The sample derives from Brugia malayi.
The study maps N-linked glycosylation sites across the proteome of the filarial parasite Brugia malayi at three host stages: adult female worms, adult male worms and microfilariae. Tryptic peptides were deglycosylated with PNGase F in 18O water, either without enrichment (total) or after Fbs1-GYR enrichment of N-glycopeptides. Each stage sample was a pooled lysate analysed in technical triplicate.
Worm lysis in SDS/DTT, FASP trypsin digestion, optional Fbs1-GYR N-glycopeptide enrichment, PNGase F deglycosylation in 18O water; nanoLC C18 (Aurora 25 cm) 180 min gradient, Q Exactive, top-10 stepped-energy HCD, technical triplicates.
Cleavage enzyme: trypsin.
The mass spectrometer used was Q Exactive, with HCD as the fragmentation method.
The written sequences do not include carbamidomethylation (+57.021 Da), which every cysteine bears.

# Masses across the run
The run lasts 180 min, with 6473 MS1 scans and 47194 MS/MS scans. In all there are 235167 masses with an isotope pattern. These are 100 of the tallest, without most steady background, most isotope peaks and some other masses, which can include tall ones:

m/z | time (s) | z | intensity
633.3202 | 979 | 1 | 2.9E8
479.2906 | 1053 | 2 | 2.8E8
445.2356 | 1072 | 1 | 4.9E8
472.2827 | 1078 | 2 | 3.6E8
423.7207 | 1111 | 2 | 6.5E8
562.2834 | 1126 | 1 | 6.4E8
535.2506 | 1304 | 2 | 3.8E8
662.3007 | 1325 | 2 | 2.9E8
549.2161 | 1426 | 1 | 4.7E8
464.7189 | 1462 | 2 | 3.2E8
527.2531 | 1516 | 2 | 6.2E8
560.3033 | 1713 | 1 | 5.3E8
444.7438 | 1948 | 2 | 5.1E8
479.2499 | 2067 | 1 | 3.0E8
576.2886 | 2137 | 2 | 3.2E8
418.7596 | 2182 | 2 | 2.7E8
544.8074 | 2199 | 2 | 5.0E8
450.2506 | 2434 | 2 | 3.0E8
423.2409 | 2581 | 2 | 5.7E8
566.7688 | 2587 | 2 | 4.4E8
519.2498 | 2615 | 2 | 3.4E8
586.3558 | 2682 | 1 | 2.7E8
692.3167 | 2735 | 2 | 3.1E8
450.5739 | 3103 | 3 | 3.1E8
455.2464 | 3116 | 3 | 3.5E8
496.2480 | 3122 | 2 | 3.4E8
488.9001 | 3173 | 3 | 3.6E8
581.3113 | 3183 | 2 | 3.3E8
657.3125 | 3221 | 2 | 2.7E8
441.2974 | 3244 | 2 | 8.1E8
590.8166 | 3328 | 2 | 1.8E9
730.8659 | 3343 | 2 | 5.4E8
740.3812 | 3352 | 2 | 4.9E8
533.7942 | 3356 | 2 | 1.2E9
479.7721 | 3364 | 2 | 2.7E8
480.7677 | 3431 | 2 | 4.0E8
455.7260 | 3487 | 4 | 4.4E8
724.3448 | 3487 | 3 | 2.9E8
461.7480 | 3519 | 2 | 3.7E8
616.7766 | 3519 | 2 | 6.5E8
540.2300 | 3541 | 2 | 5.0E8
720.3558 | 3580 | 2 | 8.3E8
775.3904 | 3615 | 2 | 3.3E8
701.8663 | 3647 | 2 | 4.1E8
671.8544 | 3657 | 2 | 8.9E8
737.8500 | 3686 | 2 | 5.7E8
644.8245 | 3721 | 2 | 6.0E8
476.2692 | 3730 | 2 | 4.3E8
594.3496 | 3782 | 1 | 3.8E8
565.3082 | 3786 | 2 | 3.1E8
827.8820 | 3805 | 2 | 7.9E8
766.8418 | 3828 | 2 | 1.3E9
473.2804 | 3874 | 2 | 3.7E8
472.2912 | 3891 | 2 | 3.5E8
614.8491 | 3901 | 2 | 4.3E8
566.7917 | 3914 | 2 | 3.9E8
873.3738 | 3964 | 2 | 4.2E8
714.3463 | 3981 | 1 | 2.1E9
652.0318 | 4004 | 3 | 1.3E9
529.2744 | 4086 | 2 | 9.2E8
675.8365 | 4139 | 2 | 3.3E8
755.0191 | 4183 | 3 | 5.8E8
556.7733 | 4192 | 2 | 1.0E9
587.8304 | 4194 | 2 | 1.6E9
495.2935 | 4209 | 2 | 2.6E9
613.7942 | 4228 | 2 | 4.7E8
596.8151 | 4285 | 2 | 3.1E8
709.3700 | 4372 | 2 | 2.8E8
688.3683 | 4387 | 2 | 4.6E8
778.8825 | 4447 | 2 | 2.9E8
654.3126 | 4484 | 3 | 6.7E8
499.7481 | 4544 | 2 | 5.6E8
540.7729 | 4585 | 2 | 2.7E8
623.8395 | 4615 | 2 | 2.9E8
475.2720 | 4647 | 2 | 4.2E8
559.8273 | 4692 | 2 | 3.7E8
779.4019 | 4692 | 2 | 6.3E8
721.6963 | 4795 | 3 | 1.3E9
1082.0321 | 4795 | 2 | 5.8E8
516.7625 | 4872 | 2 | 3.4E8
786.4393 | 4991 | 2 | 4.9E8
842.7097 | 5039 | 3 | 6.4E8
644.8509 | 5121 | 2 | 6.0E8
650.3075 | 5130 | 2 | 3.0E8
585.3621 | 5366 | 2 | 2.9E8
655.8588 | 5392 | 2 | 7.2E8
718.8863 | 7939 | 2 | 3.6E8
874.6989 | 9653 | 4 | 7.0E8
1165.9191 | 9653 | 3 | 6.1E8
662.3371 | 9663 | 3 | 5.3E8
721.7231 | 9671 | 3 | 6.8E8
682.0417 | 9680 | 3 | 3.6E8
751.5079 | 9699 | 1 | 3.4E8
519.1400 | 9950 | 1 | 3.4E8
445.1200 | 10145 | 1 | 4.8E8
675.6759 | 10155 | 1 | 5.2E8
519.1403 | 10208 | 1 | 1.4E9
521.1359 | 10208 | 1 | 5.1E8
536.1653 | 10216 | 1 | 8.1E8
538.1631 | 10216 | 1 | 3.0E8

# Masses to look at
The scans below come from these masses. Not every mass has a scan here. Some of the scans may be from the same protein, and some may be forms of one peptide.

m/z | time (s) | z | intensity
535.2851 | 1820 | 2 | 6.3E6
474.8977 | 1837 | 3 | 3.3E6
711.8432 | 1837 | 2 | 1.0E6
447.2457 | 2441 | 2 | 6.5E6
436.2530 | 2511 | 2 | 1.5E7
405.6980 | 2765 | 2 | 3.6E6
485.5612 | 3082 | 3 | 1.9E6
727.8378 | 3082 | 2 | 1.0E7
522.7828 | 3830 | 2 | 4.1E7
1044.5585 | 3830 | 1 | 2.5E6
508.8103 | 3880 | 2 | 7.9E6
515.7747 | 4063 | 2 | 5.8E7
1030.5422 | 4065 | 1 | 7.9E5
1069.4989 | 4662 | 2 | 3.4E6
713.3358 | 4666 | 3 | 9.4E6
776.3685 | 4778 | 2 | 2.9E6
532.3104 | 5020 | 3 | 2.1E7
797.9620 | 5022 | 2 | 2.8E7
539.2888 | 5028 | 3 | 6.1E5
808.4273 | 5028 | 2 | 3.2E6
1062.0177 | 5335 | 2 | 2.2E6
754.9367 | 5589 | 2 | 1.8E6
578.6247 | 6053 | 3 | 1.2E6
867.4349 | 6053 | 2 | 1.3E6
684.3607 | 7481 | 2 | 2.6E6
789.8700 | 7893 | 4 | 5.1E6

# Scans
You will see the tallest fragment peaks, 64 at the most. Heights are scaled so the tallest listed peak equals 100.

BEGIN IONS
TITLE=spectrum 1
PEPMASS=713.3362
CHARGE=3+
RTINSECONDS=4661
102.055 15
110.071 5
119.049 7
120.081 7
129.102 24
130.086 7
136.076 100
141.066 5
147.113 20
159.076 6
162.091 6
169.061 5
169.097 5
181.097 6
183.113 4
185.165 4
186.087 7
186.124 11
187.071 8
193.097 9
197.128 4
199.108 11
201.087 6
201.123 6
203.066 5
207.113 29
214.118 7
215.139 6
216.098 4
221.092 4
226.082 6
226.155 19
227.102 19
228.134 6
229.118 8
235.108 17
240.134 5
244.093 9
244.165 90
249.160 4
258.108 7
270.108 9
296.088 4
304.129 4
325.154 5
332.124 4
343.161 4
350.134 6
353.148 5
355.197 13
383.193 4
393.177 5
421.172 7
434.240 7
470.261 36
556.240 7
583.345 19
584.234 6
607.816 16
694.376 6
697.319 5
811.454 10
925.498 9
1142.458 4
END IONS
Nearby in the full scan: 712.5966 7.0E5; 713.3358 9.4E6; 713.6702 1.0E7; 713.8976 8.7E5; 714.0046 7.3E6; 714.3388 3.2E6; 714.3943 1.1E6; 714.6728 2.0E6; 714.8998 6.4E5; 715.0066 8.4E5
Putative peptide: YAEGYLNESDANVELPEPK
ID confidence: 99%
Competing matches: none
From: Bm4103 (Bm4103, A0A1I9GCJ8)
What each peak is:
y1	147.11
y2	244.17
y4	470.26
y5	583.35
y7	811.45
y8	925.50
b2	235.11
b4	421.17
b5	584.23
b6	697.32
b10	1142.46
y1-H2O	129.10
y1-NH3	130.09
y2-H2O	226.16
y3-H2O	355.20
y6-H2O	694.38
a2	207.11
a4	393.18
a5	556.24
internal EG-CO	159.08
internal EG-H2O	169.06
internal AN	186.09
internal NV-CO	186.12
internal EG	187.07
internal GY-CO	193.10
internal PE-CO	199.11
internal AE	201.09
internal VE-CO	201.12
internal SD	203.07
internal NV	214.12
internal NE-CO	216.10
internal GY	221.09
internal NE-H2O	226.08
internal PE	227.10
internal LN	228.13
internal VE	229.12
internal NE	244.09
internal AEG	258.11
internal EGY-H2O	332.12
internal NVE	343.16
internal EGY	350.13
imm(E)	102.06
imm(Y)	136.08

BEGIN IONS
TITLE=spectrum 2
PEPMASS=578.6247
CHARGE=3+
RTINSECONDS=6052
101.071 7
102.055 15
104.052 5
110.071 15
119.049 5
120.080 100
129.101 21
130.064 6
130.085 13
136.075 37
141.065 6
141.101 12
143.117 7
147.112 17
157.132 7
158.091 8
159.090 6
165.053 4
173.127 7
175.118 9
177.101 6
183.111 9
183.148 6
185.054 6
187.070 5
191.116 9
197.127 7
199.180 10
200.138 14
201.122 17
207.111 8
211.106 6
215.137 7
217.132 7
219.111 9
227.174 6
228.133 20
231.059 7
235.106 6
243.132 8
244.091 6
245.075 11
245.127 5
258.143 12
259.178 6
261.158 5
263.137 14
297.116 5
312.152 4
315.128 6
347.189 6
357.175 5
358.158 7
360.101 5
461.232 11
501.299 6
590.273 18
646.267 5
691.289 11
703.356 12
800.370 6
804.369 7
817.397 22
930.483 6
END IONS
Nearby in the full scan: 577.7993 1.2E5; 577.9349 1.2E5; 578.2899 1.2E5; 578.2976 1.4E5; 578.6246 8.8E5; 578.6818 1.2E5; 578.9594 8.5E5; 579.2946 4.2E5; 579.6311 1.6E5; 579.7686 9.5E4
Putative peptide: FADDELLLNIENAEK
ID confidence: 99%
Competing matches: none
From: NOL1/NOP2/sun family putative RNA methylase containing protein (Bma-nol-2, A0A4E9F979)
What each peak is:
y1	147.11
y3	347.19
y4	461.23
y5	590.27
y6	703.36
y7	817.40
y8	930.48
b2	219.11
b6	691.29
b7	804.37
y1-H2O	129.10
y1-NH3	130.09
y2-H2O	258.14
y7-NH3	800.37
a2	191.12
internal ENA-H2O	297.12
internal ENA	315.13
internal NIE	357.18
internal DEL	358.16
internal DDE	360.10
imm(E)	102.06
imm(F)	120.08

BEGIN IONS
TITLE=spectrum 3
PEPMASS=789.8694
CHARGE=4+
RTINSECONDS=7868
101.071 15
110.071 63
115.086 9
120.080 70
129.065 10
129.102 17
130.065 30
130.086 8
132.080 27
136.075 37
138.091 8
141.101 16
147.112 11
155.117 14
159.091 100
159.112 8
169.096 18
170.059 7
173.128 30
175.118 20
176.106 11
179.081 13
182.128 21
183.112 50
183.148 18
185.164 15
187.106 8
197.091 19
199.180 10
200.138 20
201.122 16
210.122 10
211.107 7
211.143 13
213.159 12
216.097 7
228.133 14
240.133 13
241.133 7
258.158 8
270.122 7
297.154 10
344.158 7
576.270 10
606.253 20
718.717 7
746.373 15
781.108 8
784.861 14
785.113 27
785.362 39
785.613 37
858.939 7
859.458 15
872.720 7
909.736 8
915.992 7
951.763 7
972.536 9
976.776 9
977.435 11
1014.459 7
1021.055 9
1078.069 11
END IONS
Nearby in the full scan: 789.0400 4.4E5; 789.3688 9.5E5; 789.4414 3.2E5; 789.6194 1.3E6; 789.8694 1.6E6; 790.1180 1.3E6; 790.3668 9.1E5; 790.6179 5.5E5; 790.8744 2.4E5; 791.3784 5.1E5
Putative peptide: no reliable match

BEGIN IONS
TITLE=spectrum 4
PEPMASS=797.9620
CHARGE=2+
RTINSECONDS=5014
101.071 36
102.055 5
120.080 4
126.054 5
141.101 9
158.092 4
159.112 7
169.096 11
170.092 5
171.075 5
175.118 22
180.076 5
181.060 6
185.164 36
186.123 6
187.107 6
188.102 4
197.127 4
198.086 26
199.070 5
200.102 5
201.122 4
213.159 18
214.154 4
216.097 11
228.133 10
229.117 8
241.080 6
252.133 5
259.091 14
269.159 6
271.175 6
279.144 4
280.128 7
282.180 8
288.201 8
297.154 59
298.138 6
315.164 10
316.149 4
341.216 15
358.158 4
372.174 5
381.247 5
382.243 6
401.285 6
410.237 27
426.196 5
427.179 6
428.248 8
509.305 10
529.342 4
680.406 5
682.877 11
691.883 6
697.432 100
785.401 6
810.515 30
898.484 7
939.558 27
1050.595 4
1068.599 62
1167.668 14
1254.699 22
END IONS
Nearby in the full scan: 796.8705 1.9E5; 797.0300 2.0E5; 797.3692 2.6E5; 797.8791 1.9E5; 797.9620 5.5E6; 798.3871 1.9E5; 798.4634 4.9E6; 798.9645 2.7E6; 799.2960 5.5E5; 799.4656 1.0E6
Putative peptide: IVQSVEELPAQIIR
ID confidence: 99%
Competing matches: none
From: Protein quiver (Bm2228, A0A4E9F650)
What each peak is:
y1	175.12
y2	288.20
y3	401.29
y4	529.34
y6	697.43
y7	810.52
y8	939.56
y9	1068.60
y10	1167.67
y11	1254.70
y12++	691.88
b2	213.16
b3	341.22
b4	428.25
b7	785.40
b8	898.48
y1-NH3	158.09
y2-NH3	271.18
y6-NH3	680.41
y9-H2O	1050.60
y12-H2O++	682.88
b4-H2O	410.24
b5-H2O	509.31
a2	185.16
internal PA-CO	141.10
internal SV-CO	159.11
internal PA	169.10
internal SV	187.11
internal QS-CO	188.10
internal QS-H2O	198.09
internal AQ	200.10
internal VE-CO	201.12
internal QS	216.10
internal VQ	228.13
internal VE	229.12
internal EE-H2O	241.08
internal EE	259.09
internal LPA	282.18
internal PAQ	297.15
internal SVE-H2O	298.14
internal VQS	315.16
internal SVE	316.15
internal VEE	358.16
internal EEL	372.17
imm(Q)	101.07
imm(E)	102.06

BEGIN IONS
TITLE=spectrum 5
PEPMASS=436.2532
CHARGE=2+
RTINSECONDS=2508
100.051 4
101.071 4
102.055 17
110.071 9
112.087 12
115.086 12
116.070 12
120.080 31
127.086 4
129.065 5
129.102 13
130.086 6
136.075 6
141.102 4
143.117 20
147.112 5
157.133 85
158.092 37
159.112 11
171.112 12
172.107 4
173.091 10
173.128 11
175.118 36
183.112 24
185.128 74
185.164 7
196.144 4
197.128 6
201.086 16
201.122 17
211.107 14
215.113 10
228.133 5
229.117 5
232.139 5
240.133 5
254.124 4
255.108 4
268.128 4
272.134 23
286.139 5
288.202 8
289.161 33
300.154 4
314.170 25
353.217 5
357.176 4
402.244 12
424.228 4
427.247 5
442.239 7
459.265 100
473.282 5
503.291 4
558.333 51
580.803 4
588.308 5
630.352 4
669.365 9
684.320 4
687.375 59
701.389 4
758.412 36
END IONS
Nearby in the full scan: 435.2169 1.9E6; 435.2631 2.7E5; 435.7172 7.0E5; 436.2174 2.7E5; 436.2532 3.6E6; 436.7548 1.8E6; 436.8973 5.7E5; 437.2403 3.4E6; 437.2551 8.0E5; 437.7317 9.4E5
Putative peptide: LAEVGLGGR
ID confidence: 99%
Competing matches: none
From: Bm4103 (Bm4103, A0A1I9GCJ8)
What each peak is:
y1	175.12
y2	232.14
y3	289.16
y4	402.24
y5	459.27
y6	558.33
y7	687.38
y8	758.41
b2	185.13
b3	314.17
y1-NH3	158.09
y2-NH3	215.11
y3-NH3	272.13
y5-NH3	442.24
y7-H2O	669.37
a2	157.13
parent-H2O++	427.25
internal GL-CO	143.12
internal GL	171.11
internal AE-CO	173.09
internal AE	201.09
internal EV-CO	201.12
internal EV-H2O	211.11
internal GLG	228.13
internal EV	229.12
internal EVG-H2O	268.13
internal EVG	286.14
internal AEV	300.15
internal AEVG	357.18
imm(E)	102.06
imm(R-NH3)	112.09

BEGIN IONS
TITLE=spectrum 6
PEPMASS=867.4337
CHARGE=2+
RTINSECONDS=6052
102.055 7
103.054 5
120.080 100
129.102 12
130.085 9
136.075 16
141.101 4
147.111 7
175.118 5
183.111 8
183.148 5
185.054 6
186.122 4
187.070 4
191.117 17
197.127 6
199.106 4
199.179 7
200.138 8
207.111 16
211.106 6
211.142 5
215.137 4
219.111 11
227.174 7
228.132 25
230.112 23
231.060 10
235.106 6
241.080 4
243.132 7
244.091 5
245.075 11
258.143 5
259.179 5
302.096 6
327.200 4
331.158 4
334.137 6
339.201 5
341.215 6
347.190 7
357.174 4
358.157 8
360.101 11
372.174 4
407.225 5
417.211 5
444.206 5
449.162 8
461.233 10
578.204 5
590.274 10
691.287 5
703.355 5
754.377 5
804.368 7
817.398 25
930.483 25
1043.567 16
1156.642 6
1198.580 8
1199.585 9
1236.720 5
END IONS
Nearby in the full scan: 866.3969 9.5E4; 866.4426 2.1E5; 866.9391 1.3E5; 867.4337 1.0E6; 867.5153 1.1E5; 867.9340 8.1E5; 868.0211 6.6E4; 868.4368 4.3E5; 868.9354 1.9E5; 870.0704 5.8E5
Same neutral mass as scan 2, at another charge and at about the same time. Recurring here: that scan's b7, y1, y3, y4, y5, y6, y7 and y8.
Putative peptide: FADDELLLNIENAEK
ID confidence: 99%
Competing matches: none
From: NOL1/NOP2/sun family putative RNA methylase containing protein (Bma-nol-2, A0A4E9F979)
What each peak is:
y1	147.11
y3	347.19
y4	461.23
y5	590.27
y6	703.36
y7	817.40
y8	930.48
y9	1043.57
y10	1156.64
b2	219.11
b3	334.14
b4	449.16
b5	578.20
b6	691.29
b7	804.37
y1-H2O	129.10
y1-NH3	130.09
y2-H2O	258.14
y4-NH3	444.21
a2	191.12
internal AD	187.07
internal LL-CO	199.18
internal LN-CO	200.14
internal EL-CO	215.14
internal LL	227.17
internal LN	228.13
internal DD	231.06
internal EL	243.13
internal EN	244.09
internal DE	245.08
internal ADD	302.10
internal LLN	341.22
internal NIE	357.17
internal DEL	358.16
internal DDE	360.10
imm(E)	102.06
imm(F)	120.08

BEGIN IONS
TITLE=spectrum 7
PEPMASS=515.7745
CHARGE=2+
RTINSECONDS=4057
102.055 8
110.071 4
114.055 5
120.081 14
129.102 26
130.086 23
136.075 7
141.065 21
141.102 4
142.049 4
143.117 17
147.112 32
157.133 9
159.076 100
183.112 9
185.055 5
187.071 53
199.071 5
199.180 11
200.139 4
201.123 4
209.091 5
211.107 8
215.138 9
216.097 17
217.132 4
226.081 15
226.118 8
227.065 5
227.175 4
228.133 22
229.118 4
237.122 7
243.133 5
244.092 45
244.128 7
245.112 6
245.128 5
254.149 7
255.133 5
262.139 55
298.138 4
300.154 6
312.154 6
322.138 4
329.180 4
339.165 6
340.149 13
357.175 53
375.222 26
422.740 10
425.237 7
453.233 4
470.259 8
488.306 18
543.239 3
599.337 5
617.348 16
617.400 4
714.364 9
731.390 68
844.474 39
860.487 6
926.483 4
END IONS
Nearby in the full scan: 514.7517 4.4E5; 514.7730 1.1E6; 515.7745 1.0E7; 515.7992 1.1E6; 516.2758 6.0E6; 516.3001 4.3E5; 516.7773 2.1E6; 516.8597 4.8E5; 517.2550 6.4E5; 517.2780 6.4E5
Putative peptide: DALNELIDK
ID confidence: 99%
Competing matches: none
From: Bm4103 (Bm4103, A0A1I9GCJ8)
What each peak is:
y1	147.11
y2	262.14
y3	375.22
y4	488.31
y5	617.35
y6	731.39
y7	844.47
y7++	422.74
b2	187.07
b3	300.15
b5	543.24
y1-H2O	129.10
y1-NH3	130.09
y2-H2O	244.13
y2-NH3	245.11
y5-H2O	599.34
y6-NH3	714.36
a2	159.08
internal LI-CO	199.18
internal LN-CO	200.14
internal ID-CO	201.12
internal EL-CO	215.14
internal NE-CO	216.10
internal NE-H2O	226.08
internal LI	227.18
internal LN	228.13
internal ID	229.12
internal EL	243.13
internal NE	244.09
internal LNE-H2O	339.17
internal LNE	357.18
internal LNEL	470.26
imm(E)	102.06

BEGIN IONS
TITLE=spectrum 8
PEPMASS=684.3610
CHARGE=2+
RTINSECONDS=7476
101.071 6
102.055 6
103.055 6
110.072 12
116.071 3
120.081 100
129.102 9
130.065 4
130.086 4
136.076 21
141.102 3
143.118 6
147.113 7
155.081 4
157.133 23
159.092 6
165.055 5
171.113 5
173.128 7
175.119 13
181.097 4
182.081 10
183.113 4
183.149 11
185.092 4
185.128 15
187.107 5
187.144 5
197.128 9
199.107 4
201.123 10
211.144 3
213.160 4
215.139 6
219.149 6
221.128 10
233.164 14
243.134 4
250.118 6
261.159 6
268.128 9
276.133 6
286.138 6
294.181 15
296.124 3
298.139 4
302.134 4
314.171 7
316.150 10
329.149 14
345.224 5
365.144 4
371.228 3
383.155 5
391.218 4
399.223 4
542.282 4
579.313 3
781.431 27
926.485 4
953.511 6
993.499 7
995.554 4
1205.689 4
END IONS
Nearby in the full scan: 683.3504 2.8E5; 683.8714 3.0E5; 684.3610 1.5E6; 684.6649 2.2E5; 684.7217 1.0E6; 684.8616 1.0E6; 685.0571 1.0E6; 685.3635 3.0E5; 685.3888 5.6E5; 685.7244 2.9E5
Putative peptide: ISDVFQVLGDFK
ID confidence: 99%
Competing matches: none
From: NOL1/NOP2/sun family putative RNA methylase containing protein (Bma-nol-2, A0A4E9F979)
What each peak is:
y1	147.11
y2	294.18
y5	579.31
y8	953.51
b2	201.12
b3	316.15
y1-H2O	129.10
y1-NH3	130.09
b2-H2O	183.11
b3-H2O	298.14
a2	173.13
internal LGD	286.14
internal SDV	302.13
imm(Q)	101.07
imm(F)	120.08

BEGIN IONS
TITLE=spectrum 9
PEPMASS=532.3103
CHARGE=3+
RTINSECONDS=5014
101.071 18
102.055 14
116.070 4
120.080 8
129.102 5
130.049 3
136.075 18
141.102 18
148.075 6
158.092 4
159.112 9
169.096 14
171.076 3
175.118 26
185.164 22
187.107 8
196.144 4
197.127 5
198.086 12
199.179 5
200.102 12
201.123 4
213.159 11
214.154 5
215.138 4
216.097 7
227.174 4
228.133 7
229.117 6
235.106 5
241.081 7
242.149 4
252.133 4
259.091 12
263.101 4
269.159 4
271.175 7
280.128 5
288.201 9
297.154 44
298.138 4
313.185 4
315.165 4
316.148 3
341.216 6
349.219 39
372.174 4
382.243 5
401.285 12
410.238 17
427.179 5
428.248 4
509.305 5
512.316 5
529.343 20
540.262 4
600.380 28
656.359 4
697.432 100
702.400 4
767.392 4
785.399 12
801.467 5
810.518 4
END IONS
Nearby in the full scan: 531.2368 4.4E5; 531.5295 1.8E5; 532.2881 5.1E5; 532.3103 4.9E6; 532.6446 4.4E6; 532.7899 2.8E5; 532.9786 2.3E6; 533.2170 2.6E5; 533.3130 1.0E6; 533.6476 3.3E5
Same neutral mass as scan 4, at another charge and at about the same time. Recurring here: that scan's b4, b7, y1, y2, y3, y4, y6 and y7.
Putative peptide: IVQSVEELPAQIIR
ID confidence: 99%
Competing matches: none
From: Protein quiver (Bm2228, A0A4E9F650)
What each peak is:
y1	175.12
y2	288.20
y3	401.29
y4	529.34
y5	600.38
y6	697.43
y6++	349.22
y7	810.52
b2	213.16
b3	341.22
b4	428.25
b6	656.36
b7	785.40
y1-NH3	158.09
y2-NH3	271.18
y4-NH3	512.32
b4-H2O	410.24
b5-H2O	509.31
b7-H2O	767.39
a2	185.16
internal PA-CO	141.10
internal SV-CO	159.11
internal PA	169.10
internal SV	187.11
internal QS-H2O	198.09
internal II-CO	199.18
internal AQ	200.10
internal VE-CO	201.12
internal QI-CO	214.15
internal QS	216.10
internal II	227.17
internal VQ	228.13
internal VE	229.12
internal EE-H2O	241.08
internal QI	242.15
internal EE	259.09
internal PAQ	297.15
internal SVE-H2O	298.14
internal AQI	313.19
internal VQS	315.17
internal SVE	316.15
internal EEL	372.17
imm(Q)	101.07
imm(E)	102.06

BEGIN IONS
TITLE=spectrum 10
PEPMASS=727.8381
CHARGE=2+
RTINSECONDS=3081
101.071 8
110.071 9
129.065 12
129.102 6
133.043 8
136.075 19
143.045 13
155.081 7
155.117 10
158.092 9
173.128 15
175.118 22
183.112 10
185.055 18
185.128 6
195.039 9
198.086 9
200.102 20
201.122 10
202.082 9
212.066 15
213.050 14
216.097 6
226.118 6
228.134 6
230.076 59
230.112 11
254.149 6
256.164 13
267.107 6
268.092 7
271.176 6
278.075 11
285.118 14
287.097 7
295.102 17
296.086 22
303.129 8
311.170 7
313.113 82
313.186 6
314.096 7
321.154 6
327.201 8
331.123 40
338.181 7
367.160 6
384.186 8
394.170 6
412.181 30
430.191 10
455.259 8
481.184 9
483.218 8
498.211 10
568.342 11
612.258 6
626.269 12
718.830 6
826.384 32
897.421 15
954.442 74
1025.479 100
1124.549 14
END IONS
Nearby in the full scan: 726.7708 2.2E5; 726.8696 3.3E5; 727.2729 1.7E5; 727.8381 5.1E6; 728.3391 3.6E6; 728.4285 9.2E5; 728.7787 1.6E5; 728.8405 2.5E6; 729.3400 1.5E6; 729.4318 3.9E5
Putative peptide: DNTVAGAVTQCYR
ID confidence: 99%
Competing matches: none
From: 60S ribosomal protein L18a (bma-rpl-20, A0A0H5SC59)
What each peak is:
y1	175.12
y2	338.18
y3	498.21
y4	626.27
y6	826.38
y7	897.42
y8	954.44
y9	1025.48
y10	1124.55
b2	230.08
b3	331.12
b4	430.19
y1-NH3	158.09
y2-NH3	321.15
y3-NH3	481.18
b2-H2O	212.07
b2-NH3	213.05
b3-H2O	313.11
b3-NH3	314.10
b4-H2O	412.18
b5-H2O	483.22
b7-NH3	612.26
a2	202.08
a3	303.13
parent-H2O++	718.83
internal AG	129.07
internal TV-CO	173.13
internal TV-H2O	183.11
internal NT-H2O	198.09
internal AGA	200.10
internal TV	201.12
internal NT	216.10
internal VAG	228.13
internal TQ	230.11
imm(Q)	101.07
imm(C(cam))	133.04
imm(Y)	136.08

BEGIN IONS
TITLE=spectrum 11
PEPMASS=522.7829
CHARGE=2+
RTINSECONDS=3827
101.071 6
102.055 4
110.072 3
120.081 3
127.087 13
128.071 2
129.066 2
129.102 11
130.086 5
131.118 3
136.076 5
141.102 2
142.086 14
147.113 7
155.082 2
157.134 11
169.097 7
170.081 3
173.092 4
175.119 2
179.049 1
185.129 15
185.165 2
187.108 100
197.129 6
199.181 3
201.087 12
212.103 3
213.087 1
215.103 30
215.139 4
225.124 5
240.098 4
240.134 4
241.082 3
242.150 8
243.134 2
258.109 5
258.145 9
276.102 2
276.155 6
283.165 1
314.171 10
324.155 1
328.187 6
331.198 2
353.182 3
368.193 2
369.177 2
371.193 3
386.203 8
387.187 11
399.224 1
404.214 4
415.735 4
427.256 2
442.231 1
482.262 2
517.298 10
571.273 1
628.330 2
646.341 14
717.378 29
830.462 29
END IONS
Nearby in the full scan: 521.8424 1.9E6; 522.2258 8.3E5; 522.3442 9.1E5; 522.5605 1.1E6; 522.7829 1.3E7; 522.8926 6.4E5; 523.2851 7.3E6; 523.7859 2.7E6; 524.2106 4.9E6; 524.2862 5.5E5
Putative peptide: DVLAELQEK
ID confidence: 99%
Competing matches: none
From: Bm4103 (Bm4103, A0A1I9GCJ8)
What each peak is:
y1	147.11
y2	276.16
y3	404.21
y4	517.30
y5	646.34
y6	717.38
y7	830.46
y7++	415.74
b2	215.10
b3	328.19
b4	399.22
y1-H2O	129.10
y1-NH3	130.09
y2-H2O	258.15
y3-H2O	386.20
y3-NH3	387.19
y5-H2O	628.33
a2	187.11
internal LA-CO	157.13
internal AE-CO	173.09
internal LA	185.13
internal AE	201.09
internal EL-CO	215.14
internal EL-H2O	225.12
internal QE-H2O	240.10
internal LQ	242.15
internal EL	243.13
internal QE	258.11
internal LAE	314.17
internal ELQ-H2O	353.18
internal ELQ	371.19
internal LAEL	427.26
internal AELQ	442.23
imm(Q)	101.07
imm(E)	102.06

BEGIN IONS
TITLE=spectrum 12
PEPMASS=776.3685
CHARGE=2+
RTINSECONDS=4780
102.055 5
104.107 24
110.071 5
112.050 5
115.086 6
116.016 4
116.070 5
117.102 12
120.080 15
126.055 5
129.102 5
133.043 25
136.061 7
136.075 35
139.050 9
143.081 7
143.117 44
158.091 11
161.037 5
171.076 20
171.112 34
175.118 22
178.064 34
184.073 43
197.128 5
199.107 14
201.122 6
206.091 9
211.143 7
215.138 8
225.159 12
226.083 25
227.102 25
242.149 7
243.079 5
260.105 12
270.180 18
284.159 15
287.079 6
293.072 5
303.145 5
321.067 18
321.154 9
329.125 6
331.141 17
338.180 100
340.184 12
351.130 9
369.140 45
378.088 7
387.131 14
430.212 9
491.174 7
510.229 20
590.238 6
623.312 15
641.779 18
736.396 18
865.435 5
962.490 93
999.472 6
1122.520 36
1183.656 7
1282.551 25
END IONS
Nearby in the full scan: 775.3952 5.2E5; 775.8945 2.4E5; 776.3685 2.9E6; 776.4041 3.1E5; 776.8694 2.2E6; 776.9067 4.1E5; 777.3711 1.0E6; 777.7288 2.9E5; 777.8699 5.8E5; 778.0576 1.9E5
Putative peptide: GLVCCPELLGDYR
ID confidence: 99%
Competing matches: none
From: Glutamate--cysteine ligase (bma-gcs-1, A0A158T1F1)
What each peak is:
y1	175.12
y2	338.18
y4	510.23
y5	623.31
y6	736.40
y7	865.44
y8	962.49
y9	1122.52
y10	1282.55
y10++	641.78
b2	171.11
b3	270.18
b4	430.21
b5	590.24
y1-NH3	158.09
y2-NH3	321.15
a2	143.12
internal PE-CO	199.11
internal PE	227.10
internal VC	260.11
internal CC-CO	293.07
internal CC	321.07
internal PEL	340.18
internal CPE	387.13
imm(E)	102.06
imm(C(cam))	133.04
imm(Y)	136.08

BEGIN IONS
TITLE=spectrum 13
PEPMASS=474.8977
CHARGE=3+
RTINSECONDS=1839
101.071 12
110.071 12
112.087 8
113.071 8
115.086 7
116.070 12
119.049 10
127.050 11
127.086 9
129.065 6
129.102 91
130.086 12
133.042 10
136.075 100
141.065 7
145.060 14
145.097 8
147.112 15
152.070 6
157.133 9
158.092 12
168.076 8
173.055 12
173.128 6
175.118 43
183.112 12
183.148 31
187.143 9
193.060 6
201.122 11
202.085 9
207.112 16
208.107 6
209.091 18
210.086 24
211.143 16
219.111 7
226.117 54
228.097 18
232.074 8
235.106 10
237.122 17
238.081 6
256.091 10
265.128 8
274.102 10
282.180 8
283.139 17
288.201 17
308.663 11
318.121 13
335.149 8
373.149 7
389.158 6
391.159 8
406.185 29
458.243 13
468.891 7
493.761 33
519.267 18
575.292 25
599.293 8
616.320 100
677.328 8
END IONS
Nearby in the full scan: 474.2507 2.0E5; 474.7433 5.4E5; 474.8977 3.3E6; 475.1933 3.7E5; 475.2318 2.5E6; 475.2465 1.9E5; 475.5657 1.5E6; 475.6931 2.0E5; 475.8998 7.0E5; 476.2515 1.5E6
Putative peptide: DGTYAGNKPIACR
ID confidence: 99%
Competing matches: none
From: Protein quiver (Bm2228, A0A4E9F650)
What each peak is:
y1	175.12
y2	335.15
y2++	168.08
y3	406.19
y4	519.27
y5	616.32
y5++	308.66
y8++	458.24
y9++	493.76
y10++	575.29
b2	173.06
b3	274.10
y1-NH3	158.09
y2-NH3	318.12
y3-NH3	389.16
y5-NH3	599.29
b3-H2O	256.09
a2	145.06
parent-H2O+++	468.89
internal AG-CO	101.07
internal AG	129.07
internal PI-CO	183.15
internal YA-CO	207.11
internal PI	211.14
internal AC	232.07
internal YA	235.11
internal PIA	282.18
imm(R-NH3)	112.09
imm(C(cam))	133.04
imm(Y)	136.08

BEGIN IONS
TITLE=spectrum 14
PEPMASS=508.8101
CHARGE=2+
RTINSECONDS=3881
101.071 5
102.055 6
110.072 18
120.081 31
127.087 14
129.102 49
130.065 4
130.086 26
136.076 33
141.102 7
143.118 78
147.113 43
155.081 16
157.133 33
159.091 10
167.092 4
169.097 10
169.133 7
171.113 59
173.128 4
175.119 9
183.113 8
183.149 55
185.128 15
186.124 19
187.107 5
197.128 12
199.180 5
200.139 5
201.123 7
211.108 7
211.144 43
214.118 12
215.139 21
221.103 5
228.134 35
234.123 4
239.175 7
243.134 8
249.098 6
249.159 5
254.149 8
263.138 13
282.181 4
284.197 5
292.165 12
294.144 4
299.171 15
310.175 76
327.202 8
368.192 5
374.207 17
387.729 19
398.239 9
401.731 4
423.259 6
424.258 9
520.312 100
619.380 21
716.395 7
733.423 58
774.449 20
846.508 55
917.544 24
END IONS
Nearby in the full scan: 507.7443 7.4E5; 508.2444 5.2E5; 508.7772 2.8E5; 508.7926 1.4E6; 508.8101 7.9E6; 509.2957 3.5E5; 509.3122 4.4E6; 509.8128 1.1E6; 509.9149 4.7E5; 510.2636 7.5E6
Putative peptide: VAINVPIYK
ID confidence: 99%
Competing matches: none
From: Glutamate--cysteine ligase (bma-gcs-1, A0A158T1F1)
What each peak is:
y1	147.11
y2	310.18
y3	423.26
y4	520.31
y5	619.38
y6	733.42
y7	846.51
y8	917.54
b2	171.11
b3	284.20
b4	398.24
y1-H2O	129.10
y1-NH3	130.09
y2-H2O	292.17
y6-NH3	716.40
a2	143.12
internal AI-CO	157.13
internal VP-CO	169.13
internal PI-CO	183.15
internal AI	185.13
internal NV-CO	186.12
internal VP	197.13
internal IN-CO	200.14
internal PI	211.14
internal NV	214.12
internal IN	228.13
internal AIN	299.17
internal INV	327.20
internal PIY	374.21
internal INVP	424.26
imm(Y)	136.08

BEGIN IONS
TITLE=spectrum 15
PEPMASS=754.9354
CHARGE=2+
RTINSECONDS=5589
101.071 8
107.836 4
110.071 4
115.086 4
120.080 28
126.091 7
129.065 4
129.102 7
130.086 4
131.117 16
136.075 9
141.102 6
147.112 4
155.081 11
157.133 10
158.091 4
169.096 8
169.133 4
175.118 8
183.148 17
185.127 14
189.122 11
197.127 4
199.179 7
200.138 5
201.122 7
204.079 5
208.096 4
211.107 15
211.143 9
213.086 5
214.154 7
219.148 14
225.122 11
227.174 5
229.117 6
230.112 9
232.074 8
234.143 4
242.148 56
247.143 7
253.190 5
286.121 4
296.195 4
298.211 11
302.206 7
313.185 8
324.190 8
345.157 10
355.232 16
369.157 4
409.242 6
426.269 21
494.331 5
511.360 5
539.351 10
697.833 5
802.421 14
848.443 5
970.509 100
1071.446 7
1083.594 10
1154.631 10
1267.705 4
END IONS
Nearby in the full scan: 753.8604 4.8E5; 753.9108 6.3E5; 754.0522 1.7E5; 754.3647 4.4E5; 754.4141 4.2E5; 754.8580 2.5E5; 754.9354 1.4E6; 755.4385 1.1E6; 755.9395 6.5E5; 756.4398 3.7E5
Putative peptide: LQIALPAPGMTQLR
ID confidence: 90%
Competing matches: none
From: Bm4103 (Bm4103, A0A1I9GCJ8)
What each peak is:
y1	175.12
y7	802.42
y9	970.51
y10	1083.59
y11	1154.63
y12	1267.71
b2	242.15
b3	355.23
b4	426.27
b5	539.35
y1-NH3	158.09
b2-NH3	225.12
b4-NH3	409.24
a2	214.15
a5	511.36
internal PA-CO	141.10
internal PG	155.08
internal IA-CO	157.13
internal PA	169.10
internal LP-CO	183.15
internal IA	185.13
internal LP	211.14
internal TQ	230.11
internal PGM	286.12
internal IAL	298.21
internal QIA	313.19
imm(Q)	101.07

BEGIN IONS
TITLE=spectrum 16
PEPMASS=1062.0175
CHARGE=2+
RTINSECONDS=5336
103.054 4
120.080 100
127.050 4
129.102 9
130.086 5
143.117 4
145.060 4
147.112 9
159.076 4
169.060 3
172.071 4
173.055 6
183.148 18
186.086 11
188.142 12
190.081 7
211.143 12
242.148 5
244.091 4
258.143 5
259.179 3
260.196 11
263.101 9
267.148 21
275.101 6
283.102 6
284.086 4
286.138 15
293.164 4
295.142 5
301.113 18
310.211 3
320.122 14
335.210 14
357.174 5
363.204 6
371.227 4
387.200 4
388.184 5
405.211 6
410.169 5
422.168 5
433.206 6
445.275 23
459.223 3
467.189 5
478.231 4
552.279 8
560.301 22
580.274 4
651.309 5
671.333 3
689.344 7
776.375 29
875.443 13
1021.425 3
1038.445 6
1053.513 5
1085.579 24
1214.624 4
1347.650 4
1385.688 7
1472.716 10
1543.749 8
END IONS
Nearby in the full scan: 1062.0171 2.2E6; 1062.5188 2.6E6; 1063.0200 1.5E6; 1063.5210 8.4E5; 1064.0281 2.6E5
Putative peptide: FFDGLASGNEPIVSEN[Deamidated]GQLK
ID confidence: 99%
Competing matches: none
From: Bm4103 (Bm4103, A0A1I9GCJ8)
What each peak is:
y1	147.11
y2	260.20
y4	445.28
y5	560.30
y6	689.34
y7	776.38
y8	875.44
y10	1085.58
y11	1214.62
y13	1385.69
y14	1472.72
y15	1543.75
b2	295.14
b3	410.17
b4	467.19
b5	580.27
b6	651.31
b10	1038.45
b13	1347.65
y1-H2O	129.10
y1-NH3	130.09
y3-NH3	371.23
y6-H2O	671.33
b10-NH3	1021.43
a2	267.15
a5	552.28
internal SG-H2O	127.05
internal SG	145.06
internal AS	159.08
internal GN	172.07
internal DG	173.06
internal PI-CO	183.15
internal GQ	186.09
internal PI	211.14
internal QL	242.15
internal NE	244.09
internal FD	263.10
internal GNE-H2O	283.10
internal DGL	286.14
internal GNE	301.11
internal PIV	310.21
internal FDG	320.12
internal DGLA	357.17
internal FDGL	433.21
imm(F)	120.08

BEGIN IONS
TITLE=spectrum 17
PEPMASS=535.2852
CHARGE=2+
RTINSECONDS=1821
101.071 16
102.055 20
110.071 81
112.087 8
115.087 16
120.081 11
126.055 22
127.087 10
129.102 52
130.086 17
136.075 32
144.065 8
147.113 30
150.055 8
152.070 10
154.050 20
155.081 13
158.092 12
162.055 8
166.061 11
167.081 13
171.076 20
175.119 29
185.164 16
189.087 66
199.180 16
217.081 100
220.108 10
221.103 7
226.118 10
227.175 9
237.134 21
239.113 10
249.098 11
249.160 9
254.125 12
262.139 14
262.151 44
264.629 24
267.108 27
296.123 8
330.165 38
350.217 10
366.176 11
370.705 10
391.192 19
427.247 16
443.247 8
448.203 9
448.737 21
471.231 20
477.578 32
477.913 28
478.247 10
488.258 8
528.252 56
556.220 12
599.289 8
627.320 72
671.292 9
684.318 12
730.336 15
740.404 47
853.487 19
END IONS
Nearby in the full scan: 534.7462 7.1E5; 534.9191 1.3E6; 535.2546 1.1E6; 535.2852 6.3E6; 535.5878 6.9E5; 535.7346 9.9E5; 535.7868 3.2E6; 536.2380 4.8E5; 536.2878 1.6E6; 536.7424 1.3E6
Putative peptide: SEIIVHESR
ID confidence: 99%
Competing matches: none
From: Bm4103 (Bm4103, A0A1I9GCJ8)
What each peak is:
y1	175.12
y2	262.15
y3	391.19
y4	528.25
y4++	264.63
y5	627.32
y6	740.40
y6++	370.71
y7	853.49
y7++	427.25
b2	217.08
b3	330.17
b4	443.25
y1-NH3	158.09
a2	189.09
internal II-CO	199.18
internal II	227.18
internal VH	237.13
internal HE-CO	239.11
internal HE-H2O	249.10
internal HE	267.11
internal IVH	350.22
internal VHE	366.18
imm(E)	102.06
imm(H)	110.07
imm(R-NH3)	112.09

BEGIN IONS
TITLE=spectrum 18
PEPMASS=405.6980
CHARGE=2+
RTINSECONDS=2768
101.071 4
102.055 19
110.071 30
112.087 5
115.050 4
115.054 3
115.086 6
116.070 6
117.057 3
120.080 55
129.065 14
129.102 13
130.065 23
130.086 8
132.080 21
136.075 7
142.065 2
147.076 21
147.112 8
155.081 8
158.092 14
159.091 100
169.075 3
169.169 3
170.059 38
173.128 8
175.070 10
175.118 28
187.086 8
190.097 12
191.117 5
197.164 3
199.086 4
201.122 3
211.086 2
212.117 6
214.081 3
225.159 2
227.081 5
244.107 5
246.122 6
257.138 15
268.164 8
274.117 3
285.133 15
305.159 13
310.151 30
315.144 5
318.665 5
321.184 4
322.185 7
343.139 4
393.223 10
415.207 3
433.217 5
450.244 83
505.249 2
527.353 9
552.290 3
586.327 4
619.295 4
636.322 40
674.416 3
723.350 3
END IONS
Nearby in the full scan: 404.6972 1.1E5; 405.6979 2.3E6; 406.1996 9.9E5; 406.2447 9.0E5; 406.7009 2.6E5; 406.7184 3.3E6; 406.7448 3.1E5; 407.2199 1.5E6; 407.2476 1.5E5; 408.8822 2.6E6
Putative peptide: SSWGAFR
ID confidence: 99%
Competing matches: none
From: Bm4103 (Bm4103, A0A1I9GCJ8)
What each peak is:
y1	175.12
y2	322.19
y3	393.22
y4	450.24
y5	636.32
y5++	318.67
y6	723.35
b2	175.07
y1-NH3	158.09
y2-NH3	305.16
y4-NH3	433.22
y5-NH3	619.30
y5-NH3++	310.15
b3-H2O	343.14
a2	147.08
internal GA-CO	101.07
internal GA	129.07
internal WG	244.11
internal SW-CO	246.12
internal SW	274.12
internal WGA	315.14
imm(R-NH3)	112.09
imm(F)	120.08
imm(W)	159.09

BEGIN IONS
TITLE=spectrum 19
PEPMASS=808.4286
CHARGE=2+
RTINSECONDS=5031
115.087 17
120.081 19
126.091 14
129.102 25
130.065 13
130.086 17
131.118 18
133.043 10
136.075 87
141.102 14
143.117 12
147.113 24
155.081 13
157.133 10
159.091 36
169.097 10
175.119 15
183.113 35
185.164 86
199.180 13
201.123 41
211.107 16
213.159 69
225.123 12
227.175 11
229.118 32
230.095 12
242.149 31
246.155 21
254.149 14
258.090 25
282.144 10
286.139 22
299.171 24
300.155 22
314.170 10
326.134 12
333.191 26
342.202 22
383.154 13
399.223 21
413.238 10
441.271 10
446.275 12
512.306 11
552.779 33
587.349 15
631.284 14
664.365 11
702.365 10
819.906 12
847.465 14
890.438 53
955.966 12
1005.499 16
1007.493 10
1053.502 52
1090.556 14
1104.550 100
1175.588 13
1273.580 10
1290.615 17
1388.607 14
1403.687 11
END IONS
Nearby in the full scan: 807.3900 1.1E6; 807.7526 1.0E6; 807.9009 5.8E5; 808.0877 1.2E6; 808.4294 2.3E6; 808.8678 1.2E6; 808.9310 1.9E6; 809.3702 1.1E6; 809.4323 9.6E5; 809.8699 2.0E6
Putative peptide: VLLDAPCSGTGVIWK
ID confidence: 99%
Competing matches: none
From: NOL1/NOP2/sun family putative RNA methylase containing protein (Bma-nol-2, A0A4E9F979)
What each peak is:
y1	147.11
y2	333.19
y3	446.28
y8	847.47
y9	1007.49
y10	1104.55
y10++	552.78
y11	1175.59
y12	1290.62
y13	1403.69
b2	213.16
b4	441.27
b5	512.31
y1-H2O	129.10
y1-NH3	130.09
y12-NH3	1273.58
b11-H2O	1053.50
a2	185.16
internal LDA	300.16
internal LLD	342.20
internal LLDA	413.24
imm(C(cam))	133.04
imm(W)	159.09

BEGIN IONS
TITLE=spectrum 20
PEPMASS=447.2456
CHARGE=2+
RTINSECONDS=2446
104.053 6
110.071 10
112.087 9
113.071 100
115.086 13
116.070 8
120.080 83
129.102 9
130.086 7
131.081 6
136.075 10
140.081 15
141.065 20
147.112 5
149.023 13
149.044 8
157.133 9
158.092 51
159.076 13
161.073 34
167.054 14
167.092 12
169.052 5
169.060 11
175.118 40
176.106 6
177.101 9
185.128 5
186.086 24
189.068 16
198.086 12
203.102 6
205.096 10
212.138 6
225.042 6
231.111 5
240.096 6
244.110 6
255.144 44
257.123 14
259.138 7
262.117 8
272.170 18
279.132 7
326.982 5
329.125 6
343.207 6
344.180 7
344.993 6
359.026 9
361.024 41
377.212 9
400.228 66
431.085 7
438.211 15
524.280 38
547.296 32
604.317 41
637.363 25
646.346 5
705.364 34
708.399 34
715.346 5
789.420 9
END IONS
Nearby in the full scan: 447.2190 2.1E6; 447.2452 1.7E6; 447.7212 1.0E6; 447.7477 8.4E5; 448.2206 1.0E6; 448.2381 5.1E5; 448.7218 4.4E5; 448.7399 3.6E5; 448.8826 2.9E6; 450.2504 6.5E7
Putative peptide: NAAIFTTR
ID confidence: 99%
Competing matches: none
From: 60S ribosomal protein L18a (bma-rpl-20, A0A0H5SC59)
What each peak is:
y1	175.12
y3	377.21
y4	524.28
y5	637.36
y6	708.40
b2	186.09
b3	257.12
y2-NH3	259.14
b2-NH3	169.06
b3-NH3	240.10
a2	158.09
imm(R-NH3)	112.09
imm(F)	120.08
Likely interfering peptide: GMTGFGAPR (2+, m/z 447.22): b2 189.07, y2 272.17, y3 343.21, y4 400.23, y5 547.30, y6 604.32, y7 705.36

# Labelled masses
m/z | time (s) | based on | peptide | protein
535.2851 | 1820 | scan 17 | SEIIVHESR | Bm4103 (A0A1I9GCJ8)
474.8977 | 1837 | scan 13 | DGTYAGNKPIACR | Protein quiver (A0A4E9F650)
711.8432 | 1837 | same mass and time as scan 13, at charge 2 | DGTYAGNKPIACR | Protein quiver (A0A4E9F650)
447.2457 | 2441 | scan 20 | NAAIFTTR | bma-rpl-20
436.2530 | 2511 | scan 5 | LAEVGLGGR | Bm4103 (A0A1I9GCJ8)
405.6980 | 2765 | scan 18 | SSWGAFR | Bm4103 (A0A1I9GCJ8)
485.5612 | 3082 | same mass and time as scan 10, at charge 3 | DNTVAGAVTQCYR | bma-rpl-20
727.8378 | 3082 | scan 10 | DNTVAGAVTQCYR | bma-rpl-20
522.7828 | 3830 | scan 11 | DVLAELQEK | Bm4103 (A0A1I9GCJ8)
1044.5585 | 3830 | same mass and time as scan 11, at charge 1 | DVLAELQEK | Bm4103 (A0A1I9GCJ8)
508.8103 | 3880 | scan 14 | VAINVPIYK | bma-gcs-1
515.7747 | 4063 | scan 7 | DALNELIDK | Bm4103 (A0A1I9GCJ8)
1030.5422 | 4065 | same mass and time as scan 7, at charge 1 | DALNELIDK | Bm4103 (A0A1I9GCJ8)
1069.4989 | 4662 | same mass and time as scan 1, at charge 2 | YAEGYLNESDANVELPEPK | Bm4103 (A0A1I9GCJ8)
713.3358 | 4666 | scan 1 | YAEGYLNESDANVELPEPK | Bm4103 (A0A1I9GCJ8)
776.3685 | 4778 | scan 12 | GLVCCPELLGDYR | bma-gcs-1
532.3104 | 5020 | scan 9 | IVQSVEELPAQIIR | Protein quiver (A0A4E9F650)
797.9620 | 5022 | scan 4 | IVQSVEELPAQIIR | Protein quiver (A0A4E9F650)
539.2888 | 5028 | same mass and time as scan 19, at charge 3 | VLLDAPCSGTGVIWK | Bma-nol-2
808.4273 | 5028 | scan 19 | VLLDAPCSGTGVIWK | Bma-nol-2
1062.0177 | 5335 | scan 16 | FFDGLASGNEPIVSEN[Deamidated]GQLK | Bm4103 (A0A1I9GCJ8)
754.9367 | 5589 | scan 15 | LQIALPAPGMTQLR | Bm4103 (A0A1I9GCJ8)
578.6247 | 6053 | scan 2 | FADDELLLNIENAEK | Bma-nol-2
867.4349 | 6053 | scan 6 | FADDELLLNIENAEK | Bma-nol-2
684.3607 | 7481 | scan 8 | ISDVFQVLGDFK | Bma-nol-2
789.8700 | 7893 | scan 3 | unlabelled | -

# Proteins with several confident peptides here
- Scans 1, 5, 7, 11, 15, 16, 17 and 18: 8 peptides of Bm4103 (Bm4103, A0A1I9GCJ8). These scans cover residues 121-129, 153-181, 211-252 and 295-310 of its 336 residues.
- Scans 2, 6, 8 and 19: 3 peptides of NOL1/NOP2/sun family putative RNA methylase containing protein (Bma-nol-2, A0A4E9F979). These scans cover residues 216-230, 256-267 and 472-486 of its 739 residues.
- Scans 4, 9 and 13: 2 peptides of Protein quiver (Bm2228, A0A4E9F650). These scans cover residues 66-78 and 80-93 of its 159 residues.
- Scans 10 and 20: 2 peptides of 60S ribosomal protein L18a (bma-rpl-20, A0A0H5SC59). These scans cover residues 102-114 and 166-173 of its 180 residues.
- Scans 12 and 14: 2 peptides of Glutamate--cysteine ligase (bma-gcs-1, A0A158T1F1). These scans cover residues 205-213 and 614-626 of its 652 residues.